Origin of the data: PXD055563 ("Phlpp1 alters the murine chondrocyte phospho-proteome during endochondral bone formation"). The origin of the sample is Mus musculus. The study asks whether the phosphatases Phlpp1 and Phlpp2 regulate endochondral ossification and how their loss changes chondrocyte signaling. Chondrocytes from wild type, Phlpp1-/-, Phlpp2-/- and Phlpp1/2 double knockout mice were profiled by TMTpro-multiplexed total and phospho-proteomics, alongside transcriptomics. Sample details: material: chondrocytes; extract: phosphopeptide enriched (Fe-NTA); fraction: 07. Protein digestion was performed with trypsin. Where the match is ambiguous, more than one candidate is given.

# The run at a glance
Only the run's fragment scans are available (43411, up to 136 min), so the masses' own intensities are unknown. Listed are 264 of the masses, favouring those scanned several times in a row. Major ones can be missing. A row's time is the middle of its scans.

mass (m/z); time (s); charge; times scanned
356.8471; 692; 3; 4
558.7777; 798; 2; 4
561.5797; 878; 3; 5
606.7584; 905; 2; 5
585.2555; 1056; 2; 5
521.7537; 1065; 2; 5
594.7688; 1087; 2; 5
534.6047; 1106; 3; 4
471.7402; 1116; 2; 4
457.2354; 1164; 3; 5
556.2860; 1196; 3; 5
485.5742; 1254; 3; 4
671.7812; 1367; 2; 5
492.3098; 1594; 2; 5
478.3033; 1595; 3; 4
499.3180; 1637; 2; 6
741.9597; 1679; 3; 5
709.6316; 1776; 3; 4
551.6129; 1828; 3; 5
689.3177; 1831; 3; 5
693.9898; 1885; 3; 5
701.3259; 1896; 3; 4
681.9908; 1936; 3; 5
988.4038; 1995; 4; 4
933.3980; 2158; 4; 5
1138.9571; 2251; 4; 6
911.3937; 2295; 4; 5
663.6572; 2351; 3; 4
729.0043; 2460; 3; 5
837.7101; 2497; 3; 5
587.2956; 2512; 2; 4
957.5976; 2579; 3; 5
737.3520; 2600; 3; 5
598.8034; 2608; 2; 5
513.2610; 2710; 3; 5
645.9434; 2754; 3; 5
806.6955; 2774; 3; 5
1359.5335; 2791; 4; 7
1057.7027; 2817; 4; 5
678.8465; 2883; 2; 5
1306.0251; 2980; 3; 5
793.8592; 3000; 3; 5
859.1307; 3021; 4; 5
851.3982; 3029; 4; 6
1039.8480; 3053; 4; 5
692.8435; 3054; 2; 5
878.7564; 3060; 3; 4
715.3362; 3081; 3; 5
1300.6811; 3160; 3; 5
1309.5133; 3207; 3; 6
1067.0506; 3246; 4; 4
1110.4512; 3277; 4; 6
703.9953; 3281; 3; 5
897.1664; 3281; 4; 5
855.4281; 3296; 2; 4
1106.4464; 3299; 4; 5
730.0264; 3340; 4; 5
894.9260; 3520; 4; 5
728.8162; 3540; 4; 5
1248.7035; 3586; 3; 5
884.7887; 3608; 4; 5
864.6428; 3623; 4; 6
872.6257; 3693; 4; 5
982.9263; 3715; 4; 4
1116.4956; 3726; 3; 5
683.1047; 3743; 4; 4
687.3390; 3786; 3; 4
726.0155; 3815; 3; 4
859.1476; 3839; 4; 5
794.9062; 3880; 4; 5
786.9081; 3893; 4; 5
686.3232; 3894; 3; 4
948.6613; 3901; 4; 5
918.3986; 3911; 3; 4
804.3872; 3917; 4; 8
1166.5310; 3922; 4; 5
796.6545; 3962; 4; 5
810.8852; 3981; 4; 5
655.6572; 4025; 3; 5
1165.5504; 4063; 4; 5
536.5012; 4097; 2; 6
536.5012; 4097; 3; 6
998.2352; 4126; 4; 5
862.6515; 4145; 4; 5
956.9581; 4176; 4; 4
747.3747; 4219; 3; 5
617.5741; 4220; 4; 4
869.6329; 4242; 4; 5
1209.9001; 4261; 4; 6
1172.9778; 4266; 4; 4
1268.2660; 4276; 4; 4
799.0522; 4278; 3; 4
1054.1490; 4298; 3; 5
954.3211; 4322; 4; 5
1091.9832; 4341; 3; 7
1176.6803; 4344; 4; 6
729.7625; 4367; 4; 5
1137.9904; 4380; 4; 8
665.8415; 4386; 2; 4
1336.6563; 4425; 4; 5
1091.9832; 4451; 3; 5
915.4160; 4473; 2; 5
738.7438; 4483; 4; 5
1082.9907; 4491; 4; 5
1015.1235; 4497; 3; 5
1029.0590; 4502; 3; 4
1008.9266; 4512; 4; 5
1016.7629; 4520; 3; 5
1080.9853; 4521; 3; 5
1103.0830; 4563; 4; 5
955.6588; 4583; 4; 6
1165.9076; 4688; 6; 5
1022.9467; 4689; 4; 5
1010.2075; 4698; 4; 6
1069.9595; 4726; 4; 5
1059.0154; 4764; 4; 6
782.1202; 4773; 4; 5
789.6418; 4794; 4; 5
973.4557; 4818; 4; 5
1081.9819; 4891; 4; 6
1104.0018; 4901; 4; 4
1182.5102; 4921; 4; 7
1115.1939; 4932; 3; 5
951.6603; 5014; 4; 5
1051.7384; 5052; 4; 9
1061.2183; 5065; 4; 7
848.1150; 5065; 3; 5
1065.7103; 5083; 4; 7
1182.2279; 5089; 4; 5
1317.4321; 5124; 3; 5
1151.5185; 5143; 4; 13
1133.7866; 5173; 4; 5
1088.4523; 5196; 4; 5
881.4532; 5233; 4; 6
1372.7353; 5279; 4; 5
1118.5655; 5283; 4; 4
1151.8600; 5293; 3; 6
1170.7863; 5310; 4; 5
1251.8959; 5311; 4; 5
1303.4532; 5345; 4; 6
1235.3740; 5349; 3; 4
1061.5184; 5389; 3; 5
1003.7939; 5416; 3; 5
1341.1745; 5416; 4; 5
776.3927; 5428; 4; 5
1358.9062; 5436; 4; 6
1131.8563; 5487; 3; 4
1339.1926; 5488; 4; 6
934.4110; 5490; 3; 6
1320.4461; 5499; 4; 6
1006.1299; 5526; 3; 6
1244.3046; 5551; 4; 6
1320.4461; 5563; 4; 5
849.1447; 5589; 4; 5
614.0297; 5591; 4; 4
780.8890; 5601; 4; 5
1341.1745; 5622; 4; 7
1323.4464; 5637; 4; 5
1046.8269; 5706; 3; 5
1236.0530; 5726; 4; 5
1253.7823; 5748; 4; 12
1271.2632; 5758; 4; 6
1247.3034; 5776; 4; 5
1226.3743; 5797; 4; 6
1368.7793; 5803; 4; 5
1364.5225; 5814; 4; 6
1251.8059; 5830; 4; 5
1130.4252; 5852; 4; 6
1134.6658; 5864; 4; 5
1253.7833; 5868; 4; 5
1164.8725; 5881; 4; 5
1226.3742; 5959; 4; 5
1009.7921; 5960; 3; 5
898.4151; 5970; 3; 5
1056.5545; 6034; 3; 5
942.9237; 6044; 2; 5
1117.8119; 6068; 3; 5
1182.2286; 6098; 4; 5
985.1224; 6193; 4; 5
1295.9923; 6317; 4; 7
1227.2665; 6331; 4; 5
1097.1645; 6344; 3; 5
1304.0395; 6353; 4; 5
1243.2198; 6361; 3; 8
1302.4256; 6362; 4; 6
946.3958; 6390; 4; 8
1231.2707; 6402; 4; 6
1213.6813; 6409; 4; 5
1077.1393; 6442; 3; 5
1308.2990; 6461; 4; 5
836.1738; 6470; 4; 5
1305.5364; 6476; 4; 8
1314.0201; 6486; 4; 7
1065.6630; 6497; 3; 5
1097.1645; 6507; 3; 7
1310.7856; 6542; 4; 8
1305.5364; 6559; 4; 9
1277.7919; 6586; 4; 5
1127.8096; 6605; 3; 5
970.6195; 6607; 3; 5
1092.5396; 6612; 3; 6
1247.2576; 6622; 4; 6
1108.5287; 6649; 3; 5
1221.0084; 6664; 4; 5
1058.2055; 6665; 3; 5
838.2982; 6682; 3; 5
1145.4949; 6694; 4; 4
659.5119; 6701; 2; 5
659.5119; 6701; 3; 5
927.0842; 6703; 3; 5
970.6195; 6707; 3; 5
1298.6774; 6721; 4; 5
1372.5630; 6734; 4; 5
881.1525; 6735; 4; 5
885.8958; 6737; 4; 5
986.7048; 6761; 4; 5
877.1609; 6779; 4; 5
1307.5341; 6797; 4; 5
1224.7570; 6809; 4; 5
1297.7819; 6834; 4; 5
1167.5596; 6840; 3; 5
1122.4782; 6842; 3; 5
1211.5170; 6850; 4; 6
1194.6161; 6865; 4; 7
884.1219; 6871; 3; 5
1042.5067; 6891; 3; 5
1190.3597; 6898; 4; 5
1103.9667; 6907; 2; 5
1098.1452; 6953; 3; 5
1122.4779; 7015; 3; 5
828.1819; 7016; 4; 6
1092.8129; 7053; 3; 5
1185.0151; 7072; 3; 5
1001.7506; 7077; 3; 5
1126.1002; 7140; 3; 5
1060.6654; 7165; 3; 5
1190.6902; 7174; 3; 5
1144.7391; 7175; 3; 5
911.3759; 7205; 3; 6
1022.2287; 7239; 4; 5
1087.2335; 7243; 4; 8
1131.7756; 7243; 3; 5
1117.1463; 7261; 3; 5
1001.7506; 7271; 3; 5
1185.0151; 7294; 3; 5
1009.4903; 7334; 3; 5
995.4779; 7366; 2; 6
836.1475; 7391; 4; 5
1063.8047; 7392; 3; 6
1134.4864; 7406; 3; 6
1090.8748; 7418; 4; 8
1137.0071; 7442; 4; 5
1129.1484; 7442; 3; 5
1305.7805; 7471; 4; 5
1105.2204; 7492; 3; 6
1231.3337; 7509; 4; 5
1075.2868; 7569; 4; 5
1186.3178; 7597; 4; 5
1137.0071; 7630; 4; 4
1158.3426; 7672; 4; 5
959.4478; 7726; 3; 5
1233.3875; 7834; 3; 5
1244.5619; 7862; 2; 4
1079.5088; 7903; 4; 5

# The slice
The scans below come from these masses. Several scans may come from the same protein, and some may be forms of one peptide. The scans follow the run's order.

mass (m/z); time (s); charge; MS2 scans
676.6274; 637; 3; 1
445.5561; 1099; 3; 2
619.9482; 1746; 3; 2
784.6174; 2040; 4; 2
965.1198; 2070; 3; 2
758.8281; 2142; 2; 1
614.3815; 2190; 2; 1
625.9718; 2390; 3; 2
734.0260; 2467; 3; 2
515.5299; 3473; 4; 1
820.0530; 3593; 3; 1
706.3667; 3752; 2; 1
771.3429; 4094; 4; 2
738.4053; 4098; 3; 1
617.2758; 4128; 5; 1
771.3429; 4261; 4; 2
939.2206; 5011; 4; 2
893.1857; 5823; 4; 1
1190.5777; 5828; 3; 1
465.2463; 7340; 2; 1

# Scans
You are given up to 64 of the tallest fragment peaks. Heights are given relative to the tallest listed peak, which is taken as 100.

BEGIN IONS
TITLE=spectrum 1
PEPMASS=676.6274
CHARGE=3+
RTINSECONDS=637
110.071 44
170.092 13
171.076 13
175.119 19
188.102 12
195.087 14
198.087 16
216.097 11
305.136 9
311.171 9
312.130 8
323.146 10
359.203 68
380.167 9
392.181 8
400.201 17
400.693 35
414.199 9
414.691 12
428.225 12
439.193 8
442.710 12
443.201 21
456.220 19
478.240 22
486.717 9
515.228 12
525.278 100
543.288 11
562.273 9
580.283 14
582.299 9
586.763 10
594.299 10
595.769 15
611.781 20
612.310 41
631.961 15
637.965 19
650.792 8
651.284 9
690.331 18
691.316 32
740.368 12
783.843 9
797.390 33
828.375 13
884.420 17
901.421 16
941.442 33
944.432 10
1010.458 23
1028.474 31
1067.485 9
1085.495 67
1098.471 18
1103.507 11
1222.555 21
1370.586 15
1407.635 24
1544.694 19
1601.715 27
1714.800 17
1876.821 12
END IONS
Best candidate: no peptide assigned

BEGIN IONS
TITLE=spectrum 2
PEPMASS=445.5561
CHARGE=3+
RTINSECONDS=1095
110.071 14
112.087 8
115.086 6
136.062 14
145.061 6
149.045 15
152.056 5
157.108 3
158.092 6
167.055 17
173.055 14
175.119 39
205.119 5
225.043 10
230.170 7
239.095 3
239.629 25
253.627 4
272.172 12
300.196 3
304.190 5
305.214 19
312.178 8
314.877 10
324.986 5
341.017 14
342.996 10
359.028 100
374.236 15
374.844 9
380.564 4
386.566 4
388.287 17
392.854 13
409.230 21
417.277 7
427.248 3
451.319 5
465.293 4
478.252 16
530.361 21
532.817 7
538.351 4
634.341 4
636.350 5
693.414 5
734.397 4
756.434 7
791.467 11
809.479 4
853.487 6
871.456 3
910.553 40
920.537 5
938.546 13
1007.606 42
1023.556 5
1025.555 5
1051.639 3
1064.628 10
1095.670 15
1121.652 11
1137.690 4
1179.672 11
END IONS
Best candidate: [+304.2071]-QS[+79.9663]TQPPHR
ID confidence: 30%
Alternatives: [+304.2071]-QST[+79.9663]QPPHR (prob. 10%); something else (prob. 60%)
Fragment annotation under the best match: 175.119 = y1, 312.178 = y2, 409.230 = y3, 205.119 = y3++, 634.341 = y5, 157.108 = y1-H2O, 158.092 = y1-NH3, 110.071 = imm. H, 112.087 = imm. R-NH3, 305.214 = whole tag

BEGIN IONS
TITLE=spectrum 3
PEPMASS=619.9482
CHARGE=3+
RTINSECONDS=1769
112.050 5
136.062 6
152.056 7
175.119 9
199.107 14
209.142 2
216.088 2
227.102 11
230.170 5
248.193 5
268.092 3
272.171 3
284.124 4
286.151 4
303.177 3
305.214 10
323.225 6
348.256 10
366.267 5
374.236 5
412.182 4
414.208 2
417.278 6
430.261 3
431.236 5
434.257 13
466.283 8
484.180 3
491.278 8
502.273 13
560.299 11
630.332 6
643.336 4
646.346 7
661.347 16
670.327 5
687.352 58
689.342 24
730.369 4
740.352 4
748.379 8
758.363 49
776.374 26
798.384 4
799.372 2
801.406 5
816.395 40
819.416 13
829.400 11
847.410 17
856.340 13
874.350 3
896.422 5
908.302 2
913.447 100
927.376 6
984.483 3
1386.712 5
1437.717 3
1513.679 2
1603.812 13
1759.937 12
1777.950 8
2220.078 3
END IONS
Best candidate: [+304.2071]-EGS[+79.9663]ESAPEGQAQQR
ID confidence: 98%
Fragment annotation: 175.119 = y1, 303.177 = y2, 431.236 = y3, 502.273 = y4, 630.332 = y5, 687.352 = y6, 816.395 = y7, 913.447 = y8, 984.483 = y9, 434.257 = b1, 491.278 = b2, 874.350 = b5, 286.151 = y2-NH3, 414.208 = y3-NH3, 670.327 = y6-NH3, 798.384 = y7-H2O, 799.372 = y7-NH3, 896.422 = y8-NH3, 560.299 = b3-H3PO4, 689.342 = b4-H3PO4, 776.374 = b5-H3PO4, 856.340 = b5-H2O, 847.410 = b6-H3PO4, 927.376 = b6-H2O, 199.107 = internal-PE-CO, 227.102 = internal-PE, 284.124 = internal-PEG, 412.182 = internal-PEGQ, 305.214 = whole tag

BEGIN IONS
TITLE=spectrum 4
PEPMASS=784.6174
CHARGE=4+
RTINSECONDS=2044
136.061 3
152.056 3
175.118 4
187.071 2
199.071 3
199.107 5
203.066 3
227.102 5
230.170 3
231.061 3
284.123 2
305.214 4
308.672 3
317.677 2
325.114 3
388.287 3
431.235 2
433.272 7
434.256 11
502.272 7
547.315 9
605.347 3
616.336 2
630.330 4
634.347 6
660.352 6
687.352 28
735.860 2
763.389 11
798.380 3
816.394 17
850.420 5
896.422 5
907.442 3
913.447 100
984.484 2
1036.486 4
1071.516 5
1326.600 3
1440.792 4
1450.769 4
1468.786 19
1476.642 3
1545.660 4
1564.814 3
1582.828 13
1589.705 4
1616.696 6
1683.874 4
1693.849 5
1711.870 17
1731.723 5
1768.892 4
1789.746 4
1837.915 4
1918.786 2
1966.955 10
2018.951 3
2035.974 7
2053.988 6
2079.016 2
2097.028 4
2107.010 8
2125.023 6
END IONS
Compared with scan 3, this peptide measures about 1277.62 Da heavier. Shared peaks include scan 3's y1, y3, y4, y5, y6, y7, y8 and y9. Moved by the same mass: scan 3's b1 to 1711.870 (b10 here), b2 to 1768.892 (b11 here).
Best candidate: [+304.2071]-QNSESGEK[+304.2071]NEGS[+79.9663]ESAPEGQAQQR
ID confidence: 99%
Fragment annotation: 175.118 = y1, 431.235 = y3, 502.272 = y4, 630.330 = y5, 687.352 = y6, 816.394 = y7, 913.447 = y8, 984.484 = y9, 1071.516 = y10, 433.272 = b1, 547.315 = b2, 634.347 = b3, 763.389 = b4, 850.420 = b5, 907.442 = b6, 1036.486 = b7, 1468.786 = b8, 1582.828 = b9, 1711.870 = b10, 1768.892 = b11, 798.380 = y7-H2O, 896.422 = y8-NH3, 1326.600 = y13-H3PO4, 616.336 = b3-H2O, 1450.769 = b8-H2O, 1564.814 = b9-H2O, 1693.849 = b10-H2O, 1837.915 = b12-H3PO4, 1966.955 = b13-H3PO4, 2053.988 = b14-H3PO4, 2125.023 = b15-H3PO4, 1440.792 = a8, 1683.874 = a10, 187.071 = internal-GE, 199.107 = internal-PE-CO, 227.102 = internal-PE, 284.123 = internal-PEG, 305.214 = whole tag

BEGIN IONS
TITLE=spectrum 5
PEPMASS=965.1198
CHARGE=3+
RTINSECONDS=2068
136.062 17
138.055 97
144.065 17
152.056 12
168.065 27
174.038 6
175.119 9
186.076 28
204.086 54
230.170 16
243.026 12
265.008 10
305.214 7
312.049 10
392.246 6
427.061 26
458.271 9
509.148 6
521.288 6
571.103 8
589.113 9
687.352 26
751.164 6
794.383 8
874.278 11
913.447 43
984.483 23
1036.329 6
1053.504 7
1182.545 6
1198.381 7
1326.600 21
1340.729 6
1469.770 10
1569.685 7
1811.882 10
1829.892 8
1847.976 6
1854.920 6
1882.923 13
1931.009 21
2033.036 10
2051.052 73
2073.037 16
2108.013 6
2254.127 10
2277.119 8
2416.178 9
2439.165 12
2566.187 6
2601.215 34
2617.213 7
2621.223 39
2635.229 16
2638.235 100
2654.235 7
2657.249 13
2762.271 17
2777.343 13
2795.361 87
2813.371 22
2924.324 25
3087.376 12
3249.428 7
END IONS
Relative to scan 4, this peptide measures about 242.10 Da lighter. Shared peaks include that scan's y1, y6, y8 and y9. Moved by the same mass: scan 4's b3 to 392.246 (b1 here), b4 to 521.288 (b2 here), b7 to 794.383 (b5 here), b9 to 1340.729 (b7 here), b10 to 1469.770 (b8 here).
Best candidate: [+304.2071]-SESGEK[+304.2071]NEGSES[+79.9663]APEGQAQQR
ID confidence: 95%
Alternatives: [+304.2071]-SESGEK[+304.2071]NEGS[+79.9663]ESAPEGQAQQR (prob. 5%)
Fragment annotation under the best match: 175.119 = y1, 687.352 = y6, 913.447 = y8, 984.483 = y9, 392.246 = b1, 521.288 = b2, 794.383 = b5, 1340.729 = b7, 1469.770 = b8, 1053.504 = y10-H3PO4, 1182.545 = y11-H3PO4, 1326.600 = y13-H3PO4, 1569.685 = y15-H3PO4, 1811.882 = b12-H3PO4, 1882.923 = b13-H3PO4, 305.214 = whole tag

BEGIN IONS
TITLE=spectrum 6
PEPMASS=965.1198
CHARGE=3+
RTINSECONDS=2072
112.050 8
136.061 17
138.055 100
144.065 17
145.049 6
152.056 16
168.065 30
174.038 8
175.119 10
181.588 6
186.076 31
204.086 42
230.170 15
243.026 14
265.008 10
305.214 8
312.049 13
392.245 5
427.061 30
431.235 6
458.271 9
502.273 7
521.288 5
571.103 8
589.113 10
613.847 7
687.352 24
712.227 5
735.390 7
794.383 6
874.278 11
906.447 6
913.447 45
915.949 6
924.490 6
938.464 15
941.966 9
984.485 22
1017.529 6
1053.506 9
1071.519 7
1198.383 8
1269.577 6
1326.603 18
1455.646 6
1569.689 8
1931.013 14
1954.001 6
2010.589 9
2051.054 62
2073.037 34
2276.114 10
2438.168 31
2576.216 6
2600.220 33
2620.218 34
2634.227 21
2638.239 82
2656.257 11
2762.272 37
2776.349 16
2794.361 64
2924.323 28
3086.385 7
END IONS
The same precursor as scan 5 and at about the same time. A modification may sit on another residue here, which would move the fragments between the two sites. Shared peaks include that scan's b1, b2, b5, y1, y6, y8 and y9.
Best candidate: [+304.2071]-SESGEK[+304.2071]NEGS[+79.9663]ESAPEGQAQQR
ID confidence: 55%
Alternatives: [+304.2071]-SESGEK[+304.2071]NEGSES[+79.9663]APEGQAQQR (prob. 45%)
Fragment annotation under the best match: 175.119 = y1, 431.235 = y3, 502.273 = y4, 687.352 = y6, 913.447 = y8, 984.485 = y9, 1071.519 = y10, 392.245 = b1, 521.288 = b2, 794.383 = b5, 613.847 = b6++, 735.390 = b8++, 1053.506 = y10-H2O, 1269.577 = y12-H3PO4, 1326.603 = y13-H3PO4, 1455.646 = y14-H3PO4, 1569.689 = y15-H3PO4, 906.447 = b12-H3PO4++, 941.966 = b13-H3PO4++, 305.214 = whole tag

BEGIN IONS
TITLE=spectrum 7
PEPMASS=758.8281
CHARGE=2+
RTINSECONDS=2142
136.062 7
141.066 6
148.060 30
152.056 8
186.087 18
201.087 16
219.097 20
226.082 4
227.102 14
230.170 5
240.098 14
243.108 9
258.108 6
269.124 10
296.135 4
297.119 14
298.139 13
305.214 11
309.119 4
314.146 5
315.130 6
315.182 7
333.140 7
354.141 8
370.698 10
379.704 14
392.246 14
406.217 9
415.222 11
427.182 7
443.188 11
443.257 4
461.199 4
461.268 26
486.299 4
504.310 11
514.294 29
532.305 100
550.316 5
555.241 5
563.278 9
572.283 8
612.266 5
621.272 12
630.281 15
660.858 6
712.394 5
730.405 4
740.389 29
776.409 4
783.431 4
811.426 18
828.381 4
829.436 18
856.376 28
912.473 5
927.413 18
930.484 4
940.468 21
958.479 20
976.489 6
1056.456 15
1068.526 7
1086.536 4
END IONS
Best candidate: [+304.2071]-SS[+79.9663]APEAEQGGAE
ID confidence: 95%
Alternatives: [+304.2071]-S[+79.9663]SAPEAEQGGAE (prob. 5%)
Fragment annotation under the best match: 148.060 = y1, 219.097 = y2, 333.140 = y4, 461.199 = y5, 392.246 = b1, 630.281 = b3, 856.376 = b5, 927.413 = b6, 1056.456 = b7, 201.087 = y2-H2O, 258.108 = y3-H2O, 315.130 = y4-H2O, 443.188 = y5-H2O, 461.268 = b2-H3PO4, 532.305 = b3-H3PO4, 612.266 = b3-H2O, 829.436 = b6-H3PO4, 958.479 = b7-H3PO4, 1086.536 = b8-H3PO4, 828.381 = a5, 186.087 = internal-QG, 227.102 = internal-PE, 243.108 = internal-QGG, 298.139 = internal-APE, 314.146 = internal-QGGA, 427.182 = internal-PEAE, 555.241 = internal-PEAEQ, 305.214 = whole tag

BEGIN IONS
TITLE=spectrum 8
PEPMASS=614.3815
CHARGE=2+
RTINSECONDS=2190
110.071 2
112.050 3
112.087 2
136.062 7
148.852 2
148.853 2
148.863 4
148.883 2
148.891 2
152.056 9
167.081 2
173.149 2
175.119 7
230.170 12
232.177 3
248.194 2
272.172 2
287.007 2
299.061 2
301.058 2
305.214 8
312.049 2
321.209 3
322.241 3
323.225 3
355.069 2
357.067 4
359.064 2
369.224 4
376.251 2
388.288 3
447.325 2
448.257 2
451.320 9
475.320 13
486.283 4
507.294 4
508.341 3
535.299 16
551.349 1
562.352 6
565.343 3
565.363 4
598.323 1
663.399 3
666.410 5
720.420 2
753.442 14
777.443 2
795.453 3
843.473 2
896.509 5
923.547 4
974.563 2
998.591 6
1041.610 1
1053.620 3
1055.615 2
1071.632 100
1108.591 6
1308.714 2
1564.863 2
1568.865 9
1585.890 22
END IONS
Best candidate: [+304.2071]-LGSTGGK[+304.2071]
ID confidence: 95%
Fragment annotation: 451.320 = y1, 508.341 = y2, 565.363 = y3, 666.410 = y4, 753.442 = y5, 475.320 = b2, 562.352 = b3, 663.399 = b4, 720.420 = b5, 777.443 = b6, 447.325 = a2, 305.214 = whole tag

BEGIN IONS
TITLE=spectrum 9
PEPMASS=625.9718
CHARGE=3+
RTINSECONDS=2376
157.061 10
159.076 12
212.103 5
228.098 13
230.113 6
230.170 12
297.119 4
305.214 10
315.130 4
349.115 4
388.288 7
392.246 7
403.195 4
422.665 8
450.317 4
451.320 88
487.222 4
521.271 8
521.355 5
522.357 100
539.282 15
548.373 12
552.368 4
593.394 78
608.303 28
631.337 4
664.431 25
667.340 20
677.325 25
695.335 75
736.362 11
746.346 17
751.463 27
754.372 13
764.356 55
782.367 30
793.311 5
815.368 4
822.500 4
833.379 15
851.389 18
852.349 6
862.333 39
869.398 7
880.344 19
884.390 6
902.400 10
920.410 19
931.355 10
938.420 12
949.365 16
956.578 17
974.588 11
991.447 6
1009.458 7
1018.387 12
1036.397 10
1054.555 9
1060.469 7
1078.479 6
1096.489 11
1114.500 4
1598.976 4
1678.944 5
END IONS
Best candidate: [+304.2071]-SM[+15.9949]S[+79.9663]SSSSASAAAK[+304.2071]
ID confidence: 90%
Alternatives: [+304.2071]-SM[+15.9949]SS[+79.9663]SSSASAAAK[+304.2071] (prob. 5%)
Fragment annotation under the best match: 451.320 = y1, 522.357 = y2, 593.394 = y3, 664.431 = y4, 751.463 = y5, 822.500 = y6, 392.246 = b1, 539.282 = b2, 793.311 = b4, 880.344 = b5, 521.271 = b2-H2O, 608.303 = b3-H3PO4, 695.335 = b4-H3PO4, 782.367 = b5-H3PO4, 862.333 = b5-H2O, 869.398 = b6-H3PO4, 949.365 = b6-H2O, 1036.397 = b7-H2O, 1114.500 = b9-H3PO4, 852.349 = a5, 159.076 = internal-SA, 212.103 = internal-ASA-H2O, 230.113 = internal-ASA, 305.214 = whole tag

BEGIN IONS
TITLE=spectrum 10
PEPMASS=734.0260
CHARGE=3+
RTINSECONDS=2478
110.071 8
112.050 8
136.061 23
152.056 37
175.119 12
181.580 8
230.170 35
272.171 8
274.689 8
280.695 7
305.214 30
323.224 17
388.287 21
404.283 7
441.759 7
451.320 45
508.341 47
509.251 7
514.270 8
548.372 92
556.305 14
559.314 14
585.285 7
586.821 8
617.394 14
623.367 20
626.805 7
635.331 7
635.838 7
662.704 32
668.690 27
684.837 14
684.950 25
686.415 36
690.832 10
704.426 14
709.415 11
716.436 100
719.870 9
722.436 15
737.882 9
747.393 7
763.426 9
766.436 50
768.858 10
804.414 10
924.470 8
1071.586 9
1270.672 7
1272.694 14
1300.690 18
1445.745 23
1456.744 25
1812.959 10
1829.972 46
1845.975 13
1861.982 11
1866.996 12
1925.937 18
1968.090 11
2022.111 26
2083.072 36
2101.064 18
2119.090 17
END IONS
Best candidate: [+304.2071]-VRSS[+79.9663]PSGNTQSS[+79.9663]PK[+304.2071]
ID confidence: 40%
Alternatives: [+304.2071]-VRSSPS[+79.9663]GNTQSS[+79.9663]PK[+304.2071] (prob. 20%); [+304.2071]-VRSS[+79.9663]PSGNT[+79.9663]QSSPK[+304.2071] (prob. 15%); [+304.2071]-VRSSPS[+79.9663]GNT[+79.9663]QSSPK[+304.2071] (prob. 5%); something else (prob. 20%)
Fragment annotation under the best match: 451.320 = y1, 548.372 = y2, 274.689 = y2++, 404.283 = b1, 280.695 = b2++, 585.285 = b8++, 617.394 = y3-H3PO4, 704.426 = y4-H3PO4, 716.436 = b4-H3PO4, 1071.586 = b8-H3PO4, 586.821 = b9-H3PO4++, 626.805 = b9-H2O++, 1300.690 = b10-H3PO4, 690.832 = b10-H2O++, 305.214 = whole tag

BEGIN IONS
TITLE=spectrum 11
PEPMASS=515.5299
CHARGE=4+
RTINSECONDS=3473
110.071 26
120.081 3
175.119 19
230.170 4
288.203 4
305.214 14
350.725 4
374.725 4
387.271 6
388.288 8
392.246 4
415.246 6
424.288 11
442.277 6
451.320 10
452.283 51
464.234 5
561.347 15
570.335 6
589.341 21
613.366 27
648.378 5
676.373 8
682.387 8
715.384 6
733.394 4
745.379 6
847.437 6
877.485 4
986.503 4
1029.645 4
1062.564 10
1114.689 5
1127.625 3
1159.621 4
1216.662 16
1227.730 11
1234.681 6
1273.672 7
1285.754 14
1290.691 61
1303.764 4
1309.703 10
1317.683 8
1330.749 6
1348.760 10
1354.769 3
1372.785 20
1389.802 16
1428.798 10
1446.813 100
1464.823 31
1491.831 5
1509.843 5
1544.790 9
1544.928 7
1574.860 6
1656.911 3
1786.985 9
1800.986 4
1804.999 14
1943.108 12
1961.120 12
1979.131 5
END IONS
Best candidate: [+304.2071]-FHSGNK[+304.2071]S[+79.9663]PEVLR
ID confidence: 99%
Fragment annotation: 175.119 = y1, 288.203 = y2, 387.271 = y3, 613.366 = y5, 452.283 = b1, 589.341 = b2, 676.373 = b3, 733.394 = b4, 847.437 = b5, 682.387 = y6-H3PO4, 1114.689 = y7-H3PO4, 1285.754 = y9-H3PO4, 1372.785 = y10-H3PO4, 1509.843 = y11-H3PO4, 715.384 = b4-H2O, 1348.760 = b7-H3PO4, 1574.860 = b9-H3PO4, 424.288 = a1, 561.347 = a2, 648.378 = a3, 110.071 = imm. H, 120.081 = imm. F, 305.214 = whole tag

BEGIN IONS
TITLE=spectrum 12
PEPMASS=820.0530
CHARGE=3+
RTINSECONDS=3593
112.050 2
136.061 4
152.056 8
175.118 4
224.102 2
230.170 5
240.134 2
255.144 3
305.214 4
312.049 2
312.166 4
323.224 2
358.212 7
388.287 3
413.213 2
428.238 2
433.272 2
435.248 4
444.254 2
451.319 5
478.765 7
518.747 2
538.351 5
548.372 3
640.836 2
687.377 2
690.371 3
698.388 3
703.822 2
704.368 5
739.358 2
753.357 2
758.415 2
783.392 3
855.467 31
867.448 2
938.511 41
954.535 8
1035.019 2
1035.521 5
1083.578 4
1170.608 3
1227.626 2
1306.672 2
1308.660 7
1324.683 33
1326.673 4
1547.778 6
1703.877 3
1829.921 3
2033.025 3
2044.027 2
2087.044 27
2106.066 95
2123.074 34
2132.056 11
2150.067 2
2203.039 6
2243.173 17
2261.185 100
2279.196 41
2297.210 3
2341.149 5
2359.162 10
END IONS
Best candidate: [+304.2071]-QGS[+79.9663]RPGS[+79.9663]PGSEVPAASVTGPR
ID confidence: 99%
Fragment annotation: 175.118 = y1, 687.377 = y7, 758.415 = y8, 855.467 = y9, 428.238 = y9++, 954.535 = y10, 1083.578 = y11, 1170.608 = y12, 1227.626 = y13, 1324.683 = y14, 433.272 = b1, 255.144 = y2-NH3, 312.166 = y3-NH3, 413.213 = y4-NH3, 1306.672 = y14-H2O, 1547.778 = y17-H3PO4, 1703.877 = y18-H3PO4, 358.212 = b4-H3PO4++, 435.248 = b6-H3PO4++, 518.747 = b7-H3PO4++, 703.822 = b11-H3PO4++, 753.357 = b12-H3PO4++, 240.134 = internal-PAA, 305.214 = whole tag

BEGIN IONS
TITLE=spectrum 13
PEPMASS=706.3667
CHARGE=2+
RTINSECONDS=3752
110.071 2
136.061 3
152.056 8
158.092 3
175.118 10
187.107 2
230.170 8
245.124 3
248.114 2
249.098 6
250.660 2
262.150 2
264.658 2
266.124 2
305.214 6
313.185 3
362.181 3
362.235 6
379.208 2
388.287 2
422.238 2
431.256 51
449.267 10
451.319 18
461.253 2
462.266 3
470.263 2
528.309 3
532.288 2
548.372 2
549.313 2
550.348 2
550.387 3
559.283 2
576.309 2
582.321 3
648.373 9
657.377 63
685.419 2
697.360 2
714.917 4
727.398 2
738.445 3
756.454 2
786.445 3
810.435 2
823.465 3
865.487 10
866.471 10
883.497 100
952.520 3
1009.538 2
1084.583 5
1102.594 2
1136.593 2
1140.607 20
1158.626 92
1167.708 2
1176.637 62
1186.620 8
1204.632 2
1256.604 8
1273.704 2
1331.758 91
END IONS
Best candidate: [+304.2071]-GS[+79.9663]PPINSLSR
ID confidence: 99%
Fragment annotation: 175.118 = y1, 262.150 = y2, 462.266 = y4, 576.309 = y5, 786.445 = y7, 883.497 = y8, 362.235 = b1, 158.092 = y1-NH3, 245.124 = y2-NH3, 559.283 = y5-NH3, 865.487 = y8-H2O, 866.471 = y8-NH3, 952.520 = y9-H3PO4, 431.256 = b2-H3PO4, 528.309 = b3-H3PO4, 738.445 = b5-H3PO4, 657.377 = precursor-H3PO4++, 697.360 = precursor-H2O++, 422.238 = internal-PPIN, 305.214 = whole tag

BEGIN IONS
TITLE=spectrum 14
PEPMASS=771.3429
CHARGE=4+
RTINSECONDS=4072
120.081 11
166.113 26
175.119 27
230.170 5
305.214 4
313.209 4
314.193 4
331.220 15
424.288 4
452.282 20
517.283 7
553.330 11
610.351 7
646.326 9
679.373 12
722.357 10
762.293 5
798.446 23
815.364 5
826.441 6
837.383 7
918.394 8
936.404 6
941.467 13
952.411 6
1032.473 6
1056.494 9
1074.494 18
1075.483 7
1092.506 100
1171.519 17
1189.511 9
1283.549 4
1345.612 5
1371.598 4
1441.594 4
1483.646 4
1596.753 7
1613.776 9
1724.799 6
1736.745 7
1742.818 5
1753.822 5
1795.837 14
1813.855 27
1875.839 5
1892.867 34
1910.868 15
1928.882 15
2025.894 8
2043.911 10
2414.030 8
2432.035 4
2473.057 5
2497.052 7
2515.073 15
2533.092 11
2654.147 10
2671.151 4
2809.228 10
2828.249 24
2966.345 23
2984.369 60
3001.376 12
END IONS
Best candidate: [+304.2071]-FTGS[+79.9663]FDDDAEIHRDPYGEEADRR
ID confidence: 99%
Fragment annotation: 175.119 = y1, 331.220 = y2, 166.113 = y2++, 517.283 = y4, 646.326 = y5, 1092.506 = y9, 1613.776 = y13, 1742.818 = y14, 1813.855 = y15, 1928.882 = y16, 2043.911 = y17, 452.282 = b1, 553.330 = b2, 610.351 = b3, 1283.549 = b19++, 313.209 = y2-H2O, 314.193 = y2-NH3, 815.364 = y7-NH3, 1074.494 = y9-H2O, 1075.483 = y9-NH3, 1189.511 = y10-H2O, 1345.612 = y11-H2O, 1596.753 = y13-NH3, 1724.799 = y14-H2O, 1795.837 = y15-H2O, 1910.868 = y16-H2O, 2025.894 = y17-H2O, 2432.035 = y21-H3PO4, 2533.092 = y22-H3PO4, 679.373 = b4-H3PO4, 826.441 = b5-H3PO4, 941.467 = b6-H3PO4, 1056.494 = b7-H3PO4, 1171.519 = b8-H3PO4, 1371.598 = b10-H3PO4, 1892.867 = b14-H3PO4, 2654.147 = b21-H3PO4, 424.288 = a1, 120.081 = imm. F, 305.214 = whole tag

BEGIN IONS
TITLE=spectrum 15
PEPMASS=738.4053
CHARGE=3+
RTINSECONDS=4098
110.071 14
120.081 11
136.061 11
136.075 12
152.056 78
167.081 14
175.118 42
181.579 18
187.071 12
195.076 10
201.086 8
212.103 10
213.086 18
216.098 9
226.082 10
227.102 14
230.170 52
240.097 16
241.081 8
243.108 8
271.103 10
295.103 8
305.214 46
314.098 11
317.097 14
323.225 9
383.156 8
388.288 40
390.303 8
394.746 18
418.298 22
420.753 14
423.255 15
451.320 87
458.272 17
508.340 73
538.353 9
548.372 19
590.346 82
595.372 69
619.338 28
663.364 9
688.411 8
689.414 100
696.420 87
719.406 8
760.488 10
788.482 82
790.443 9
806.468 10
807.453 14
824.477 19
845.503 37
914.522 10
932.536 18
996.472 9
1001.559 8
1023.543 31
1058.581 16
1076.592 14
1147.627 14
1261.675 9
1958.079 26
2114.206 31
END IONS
Best candidate: [+304.2071]-IGDVVGSSGANQQTSGK[+304.2071]
ID confidence: 99%
Fragment annotation: 451.320 = y1, 508.340 = y2, 595.372 = y3, 696.420 = y4, 824.477 = y5, 418.298 = b1, 590.346 = b3, 689.414 = b4, 788.482 = b5, 845.503 = b6, 932.536 = b7, 1076.592 = b9, 1147.627 = b10, 1261.675 = b11, 806.468 = y5-H2O, 807.453 = y5-NH3, 914.522 = b7-H2O, 1001.559 = b8-H2O, 1058.581 = b9-H2O, 390.303 = a1, 760.488 = a5, 216.098 = internal-SGA, 243.108 = internal-NQ, 305.214 = whole tag

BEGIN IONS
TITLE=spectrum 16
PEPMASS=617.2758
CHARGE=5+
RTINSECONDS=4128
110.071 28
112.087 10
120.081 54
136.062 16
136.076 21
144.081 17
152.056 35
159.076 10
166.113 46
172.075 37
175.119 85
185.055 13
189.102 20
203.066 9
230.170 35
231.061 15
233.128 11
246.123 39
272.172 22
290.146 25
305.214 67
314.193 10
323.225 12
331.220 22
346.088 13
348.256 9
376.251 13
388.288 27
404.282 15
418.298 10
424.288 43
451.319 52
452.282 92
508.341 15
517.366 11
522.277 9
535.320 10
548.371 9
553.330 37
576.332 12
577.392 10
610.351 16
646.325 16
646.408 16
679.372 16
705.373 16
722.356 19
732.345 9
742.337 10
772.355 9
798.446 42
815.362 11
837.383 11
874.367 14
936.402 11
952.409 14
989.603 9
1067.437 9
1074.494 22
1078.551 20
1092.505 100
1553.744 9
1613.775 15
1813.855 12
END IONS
Same neutral mass as scan 14, in a different charge state. Recurring here: scan 14's b3, y1, y2, y2++, y5, y9, y13 and y15.
Best candidate: [+304.2071]-FTGS[+79.9663]FDDDAEIHRDPYGEEADRR
ID confidence: 90%
Fragment annotation: 175.119 = y1, 331.220 = y2, 166.113 = y2++, 646.325 = y5, 1092.505 = y9, 1613.775 = y13, 1813.855 = y15, 452.282 = b1, 553.330 = b2, 610.351 = b3, 314.193 = y2-NH3, 815.362 = y7-NH3, 1074.494 = y9-H2O, 742.337 = y12-NH3++, 535.320 = b2-H2O, 679.372 = b4-H3PO4, 424.288 = a1, 159.076 = internal-TG, 203.066 = internal-DD-CO, 231.061 = internal-DD, 346.088 = internal-DDD, 522.277 = internal-IHRD, 110.071 = imm. H, 112.087 = imm. R-NH3, 120.081 = imm. F, 136.076 = imm. Y, 305.214 = whole tag

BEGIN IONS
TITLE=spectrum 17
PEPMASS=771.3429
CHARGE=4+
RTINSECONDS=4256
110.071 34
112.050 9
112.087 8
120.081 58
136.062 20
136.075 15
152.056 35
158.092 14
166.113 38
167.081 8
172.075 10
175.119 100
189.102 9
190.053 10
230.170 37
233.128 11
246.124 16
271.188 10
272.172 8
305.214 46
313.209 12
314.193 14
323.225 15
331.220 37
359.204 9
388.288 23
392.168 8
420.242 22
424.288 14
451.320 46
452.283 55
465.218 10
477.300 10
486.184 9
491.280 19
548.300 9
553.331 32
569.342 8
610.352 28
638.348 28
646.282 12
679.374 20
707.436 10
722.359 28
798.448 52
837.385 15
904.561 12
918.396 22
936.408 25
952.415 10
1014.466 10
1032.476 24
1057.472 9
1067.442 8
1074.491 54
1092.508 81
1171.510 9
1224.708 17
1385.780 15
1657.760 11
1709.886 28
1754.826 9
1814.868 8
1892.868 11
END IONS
The same precursor as scan 14, but 3 min later. Shared peaks include scan 14's b1, b2, b3, y1, y2, y2++ and y9.
Best candidate: [+304.2071]-FTGS[+79.9663]FDDDAEIHRDPYGEEADRR
ID confidence: 90%
Fragment annotation: 175.119 = y1, 331.220 = y2, 166.113 = y2++, 1092.508 = y9, 452.283 = b1, 553.331 = b2, 610.352 = b3, 158.092 = y1-NH3, 313.209 = y2-H2O, 314.193 = y2-NH3, 1074.491 = y9-H2O, 679.374 = b4-H3PO4, 1892.868 = b14-H3PO4, 424.288 = a1, 110.071 = imm. H, 112.087 = imm. R-NH3, 120.081 = imm. F, 136.075 = imm. Y, 305.214 = whole tag

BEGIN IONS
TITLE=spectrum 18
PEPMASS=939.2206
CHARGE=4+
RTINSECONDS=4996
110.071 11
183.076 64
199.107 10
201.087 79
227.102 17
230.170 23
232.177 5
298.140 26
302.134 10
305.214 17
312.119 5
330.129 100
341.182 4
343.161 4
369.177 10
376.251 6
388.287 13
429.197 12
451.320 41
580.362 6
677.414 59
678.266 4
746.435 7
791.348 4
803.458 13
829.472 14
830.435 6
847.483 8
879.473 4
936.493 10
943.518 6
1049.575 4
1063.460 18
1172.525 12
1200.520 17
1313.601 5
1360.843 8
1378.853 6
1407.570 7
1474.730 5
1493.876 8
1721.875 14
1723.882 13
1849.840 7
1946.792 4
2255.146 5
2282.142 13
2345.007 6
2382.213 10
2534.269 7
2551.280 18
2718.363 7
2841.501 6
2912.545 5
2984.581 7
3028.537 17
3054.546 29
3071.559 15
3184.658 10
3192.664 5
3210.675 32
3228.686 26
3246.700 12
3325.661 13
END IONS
Best candidate: [+42.0106]-SAEVPEAASAEEQK[+304.2071]EMEDK[+304.2071]VTS[+79.9663]PEK[+304.2071]
ID confidence: 85%
Alternatives: something else (prob. 15%)
Fragment annotation: 451.320 = y1, 580.362 = y2, 677.414 = y3, 3028.537 = y18, 3325.661 = y21, 201.087 = b2, 330.129 = b3, 429.197 = b4, 746.435 = y4-H3PO4, 847.483 = y5-H3PO4, 1378.853 = y7-H3PO4, 1493.876 = y8-H3PO4, 183.076 = b2-H2O, 312.119 = b3-H2O, 302.134 = a3, 199.107 = internal-PE-CO, 227.102 = internal-PE, 298.140 = internal-PEA, 369.177 = internal-PEAA, 305.214 = whole tag

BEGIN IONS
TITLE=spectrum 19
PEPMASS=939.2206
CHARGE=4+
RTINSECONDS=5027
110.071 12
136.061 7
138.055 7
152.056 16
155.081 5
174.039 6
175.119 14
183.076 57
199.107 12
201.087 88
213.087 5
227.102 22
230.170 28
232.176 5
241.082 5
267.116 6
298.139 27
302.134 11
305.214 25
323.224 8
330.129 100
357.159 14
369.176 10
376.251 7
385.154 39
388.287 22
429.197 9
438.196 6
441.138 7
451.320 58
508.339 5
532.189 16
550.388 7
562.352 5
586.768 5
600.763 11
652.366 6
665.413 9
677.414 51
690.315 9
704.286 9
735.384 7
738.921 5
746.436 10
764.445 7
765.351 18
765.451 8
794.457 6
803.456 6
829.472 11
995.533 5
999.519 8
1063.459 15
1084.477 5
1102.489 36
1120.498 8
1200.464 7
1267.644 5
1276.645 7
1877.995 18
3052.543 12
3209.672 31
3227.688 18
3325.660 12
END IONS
Best candidate: [+42.0106]-SAEVPEAASAEEQK[+304.2071]EMEDK[+304.2071]VT[+79.9663]SPEK[+304.2071]
ID confidence: 45%
Alternatives: [+42.0106]-SAEVPEAASAEEQK[+304.2071]EMEDK[+304.2071]VTS[+79.9663]PEK[+304.2071] (prob. 40%); something else (prob. 15%)
Fragment annotation under the best match: 451.320 = y1, 677.414 = y3, 764.445 = y4, 738.921 = y7++, 3325.660 = y21, 201.087 = b2, 330.129 = b3, 429.197 = b4, 1084.477 = b11, 562.352 = y2-H2O, 746.436 = y4-H2O, 3227.688 = y21-H3PO4, 183.076 = b2-H2O, 302.134 = a3, 199.107 = internal-PE-CO, 227.102 = internal-PE, 298.139 = internal-PEA, 369.176 = internal-PEAA, 305.214 = whole tag

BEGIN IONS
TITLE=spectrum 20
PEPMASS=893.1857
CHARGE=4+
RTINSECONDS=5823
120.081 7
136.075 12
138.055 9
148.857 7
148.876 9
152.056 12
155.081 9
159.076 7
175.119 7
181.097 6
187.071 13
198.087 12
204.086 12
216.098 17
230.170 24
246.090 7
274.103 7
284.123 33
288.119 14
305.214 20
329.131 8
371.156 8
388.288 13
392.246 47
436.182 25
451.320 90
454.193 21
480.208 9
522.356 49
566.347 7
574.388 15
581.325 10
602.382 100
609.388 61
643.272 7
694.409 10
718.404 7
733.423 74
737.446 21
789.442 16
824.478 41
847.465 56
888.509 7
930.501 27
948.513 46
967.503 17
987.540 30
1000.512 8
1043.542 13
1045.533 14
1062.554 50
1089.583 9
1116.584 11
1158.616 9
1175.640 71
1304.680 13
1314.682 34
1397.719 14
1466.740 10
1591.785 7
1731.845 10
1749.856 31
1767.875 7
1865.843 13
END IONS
Best candidate: [+304.2071]-SPIMNTNLETGELPGEST[+79.9663]PTEYSQSAK[+304.2071]
ID confidence: 85%
Alternatives: [+304.2071]-SPIMNTNLETGELPGES[+79.9663]TPTEYSQSAK[+304.2071] (prob. 10%)
Fragment annotation under the best match: 451.320 = y1, 522.356 = y2, 609.388 = y3, 737.446 = y4, 824.478 = y5, 987.540 = y6, 1116.584 = y7, 1314.682 = y9, 1865.843 = y14, 392.246 = b1, 602.382 = b3, 733.423 = b4, 847.465 = b5, 948.513 = b6, 1062.554 = b7, 1175.640 = b8, 1304.680 = b9, 1591.785 = b12, 1397.719 = y10-H3PO4, 1767.875 = y14-H3PO4, 930.501 = b6-H2O, 1045.533 = b7-NH3, 1158.616 = b8-NH3, 574.388 = a3, 155.081 = internal-PG, 159.076 = internal-TG, 187.071 = internal-GE, 198.087 = internal-NT-H2O, 216.098 = internal-NT, 246.090 = internal-MN, 274.103 = internal-GES, 284.123 = internal-PGE, 288.119 = internal-ETG, 371.156 = internal-PGES, 136.075 = imm. Y, 305.214 = whole tag

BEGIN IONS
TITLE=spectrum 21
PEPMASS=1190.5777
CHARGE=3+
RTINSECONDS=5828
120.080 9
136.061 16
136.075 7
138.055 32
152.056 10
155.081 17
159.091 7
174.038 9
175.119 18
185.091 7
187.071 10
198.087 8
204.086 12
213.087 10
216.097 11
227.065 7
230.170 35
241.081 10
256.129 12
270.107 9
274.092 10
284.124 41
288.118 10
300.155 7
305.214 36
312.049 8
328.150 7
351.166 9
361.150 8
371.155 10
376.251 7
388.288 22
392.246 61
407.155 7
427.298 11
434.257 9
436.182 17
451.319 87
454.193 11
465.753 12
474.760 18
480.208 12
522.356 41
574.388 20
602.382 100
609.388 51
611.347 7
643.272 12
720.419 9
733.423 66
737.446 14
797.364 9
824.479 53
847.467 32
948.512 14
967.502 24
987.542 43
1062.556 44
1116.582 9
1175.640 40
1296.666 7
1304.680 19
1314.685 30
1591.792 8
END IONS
Same neutral mass as scan 20, in a different charge state and at about the same time. Shared peaks include that scan's y1, y2, y3, y4, y5, y6, y7 and y9.
Best candidate: [+304.2071]-SPIMNTNLETGELPGEST[+79.9663]PTEYSQSAK[+304.2071]
ID confidence: 65%
Alternatives: [+304.2071]-SPIMNTNLETGELPGES[+79.9663]TPTEYSQSAK[+304.2071] (prob. 30%)
Fragment annotation under the best match: 451.319 = y1, 522.356 = y2, 609.388 = y3, 737.446 = y4, 824.479 = y5, 987.542 = y6, 1116.582 = y7, 1314.685 = y9, 392.246 = b1, 602.382 = b3, 733.423 = b4, 847.467 = b5, 948.512 = b6, 1062.556 = b7, 1175.640 = b8, 1304.680 = b9, 1591.792 = b12, 720.419 = y4-NH3, 1296.666 = y9-H2O, 574.388 = a3, 155.081 = internal-PG, 187.071 = internal-GE, 198.087 = internal-NT-H2O, 216.097 = internal-NT, 270.107 = internal-ETG-H2O, 284.124 = internal-PGE, 288.118 = internal-ETG, 300.155 = internal-GEL, 328.150 = internal-PTE, 371.155 = internal-PGES, 136.075 = imm. Y, 305.214 = whole tag

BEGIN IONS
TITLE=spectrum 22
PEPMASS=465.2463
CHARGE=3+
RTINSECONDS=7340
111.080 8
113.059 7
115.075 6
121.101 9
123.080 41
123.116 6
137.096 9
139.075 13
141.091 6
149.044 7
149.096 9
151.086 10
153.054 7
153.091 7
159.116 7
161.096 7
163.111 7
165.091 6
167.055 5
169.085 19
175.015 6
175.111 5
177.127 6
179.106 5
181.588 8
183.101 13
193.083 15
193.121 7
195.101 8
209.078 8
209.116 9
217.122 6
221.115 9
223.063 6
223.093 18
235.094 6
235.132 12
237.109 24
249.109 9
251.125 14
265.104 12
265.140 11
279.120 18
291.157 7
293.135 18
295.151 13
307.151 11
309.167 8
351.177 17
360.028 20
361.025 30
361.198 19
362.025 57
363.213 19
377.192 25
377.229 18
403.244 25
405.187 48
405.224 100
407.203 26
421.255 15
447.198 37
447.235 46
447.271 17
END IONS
Best candidate: not identified

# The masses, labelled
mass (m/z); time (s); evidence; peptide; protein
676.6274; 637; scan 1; unknown; -
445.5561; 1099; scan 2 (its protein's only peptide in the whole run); [+304.2071]-QS[+79.9663]TQPPHR (only a guess); Septin4, if the peptide is right (rests on one peptide)
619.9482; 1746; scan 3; [+304.2071]-EGS[+79.9663]ESAPEGQAQQR; Ybx1
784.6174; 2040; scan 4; [+304.2071]-QNSESGEK[+304.2071]NEGS[+79.9663]ESAPEGQAQQR; Ybx1
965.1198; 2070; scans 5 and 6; [+304.2071]-SESGEK[+304.2071]NEGSES[+79.9663]APEGQAQQR (site uncertain); Ybx1
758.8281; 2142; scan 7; [+304.2071]-SS[+79.9663]APEAEQGGAE (site uncertain); Ybx1
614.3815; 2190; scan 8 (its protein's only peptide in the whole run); [+304.2071]-LGSTGGK[+304.2071]; Nup214 (or a close relative) (rests on one peptide)
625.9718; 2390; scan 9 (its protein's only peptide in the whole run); [+304.2071]-SM[+15.9949]S[+79.9663]SSSSASAAAK[+304.2071] (site uncertain); Hadh (rests on one peptide)
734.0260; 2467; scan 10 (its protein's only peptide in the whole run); [+304.2071]-VRSS[+79.9663]PSGNTQSS[+79.9663]PK[+304.2071] (site uncertain); Bcl9 (rests on one peptide)
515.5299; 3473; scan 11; [+304.2071]-FHSGNK[+304.2071]S[+79.9663]PEVLR; Clcc1
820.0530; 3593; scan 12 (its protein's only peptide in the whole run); [+304.2071]-QGS[+79.9663]RPGS[+79.9663]PGSEVPAASVTGPR; Wdr90 (rests on one peptide)
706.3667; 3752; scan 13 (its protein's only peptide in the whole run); [+304.2071]-GS[+79.9663]PPINSLSR; Slc45a4 (rests on one peptide)
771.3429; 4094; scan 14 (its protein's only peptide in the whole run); [+304.2071]-FTGS[+79.9663]FDDDAEIHRDPYGEEADRR; Sec16a (rests on one peptide)
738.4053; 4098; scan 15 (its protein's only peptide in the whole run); [+304.2071]-IGDVVGSSGANQQTSGK[+304.2071]; Plaa (rests on one peptide)
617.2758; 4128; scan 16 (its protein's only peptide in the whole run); [+304.2071]-FTGS[+79.9663]FDDDAEIHRDPYGEEADRR; Sec16a (rests on one peptide)
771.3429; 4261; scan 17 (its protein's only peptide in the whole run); [+304.2071]-FTGS[+79.9663]FDDDAEIHRDPYGEEADRR; Sec16a (rests on one peptide)
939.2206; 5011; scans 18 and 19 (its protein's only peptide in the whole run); [+42.0106]-SAEVPEAASAEEQK[+304.2071]EMEDK[+304.2071]VTS[+79.9663]PEK[+304.2071]; Arpp19 (rests on one peptide)
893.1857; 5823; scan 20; [+304.2071]-SPIMNTNLETGELPGEST[+79.9663]PTEYSQSAK[+304.2071] (site uncertain); Clcc1
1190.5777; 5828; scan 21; [+304.2071]-SPIMNTNLETGELPGEST[+79.9663]PTEYSQSAK[+304.2071] (site uncertain); Clcc1
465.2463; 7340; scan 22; unknown; -

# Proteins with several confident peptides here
- Scans 3, 4, 5, 6 and 7: 4 peptides of Y-box-binding protein 1 (Ybx1, P62960). These scans cover residues 161-183 and 311-322 of its 322 residues.
- Scans 11, 20 and 21: 2 peptides of Chloride channel CLIC-like protein 1 (Clcc1, Q99LI2). These scans cover residues 427-438 and 459-485 of its 539 residues.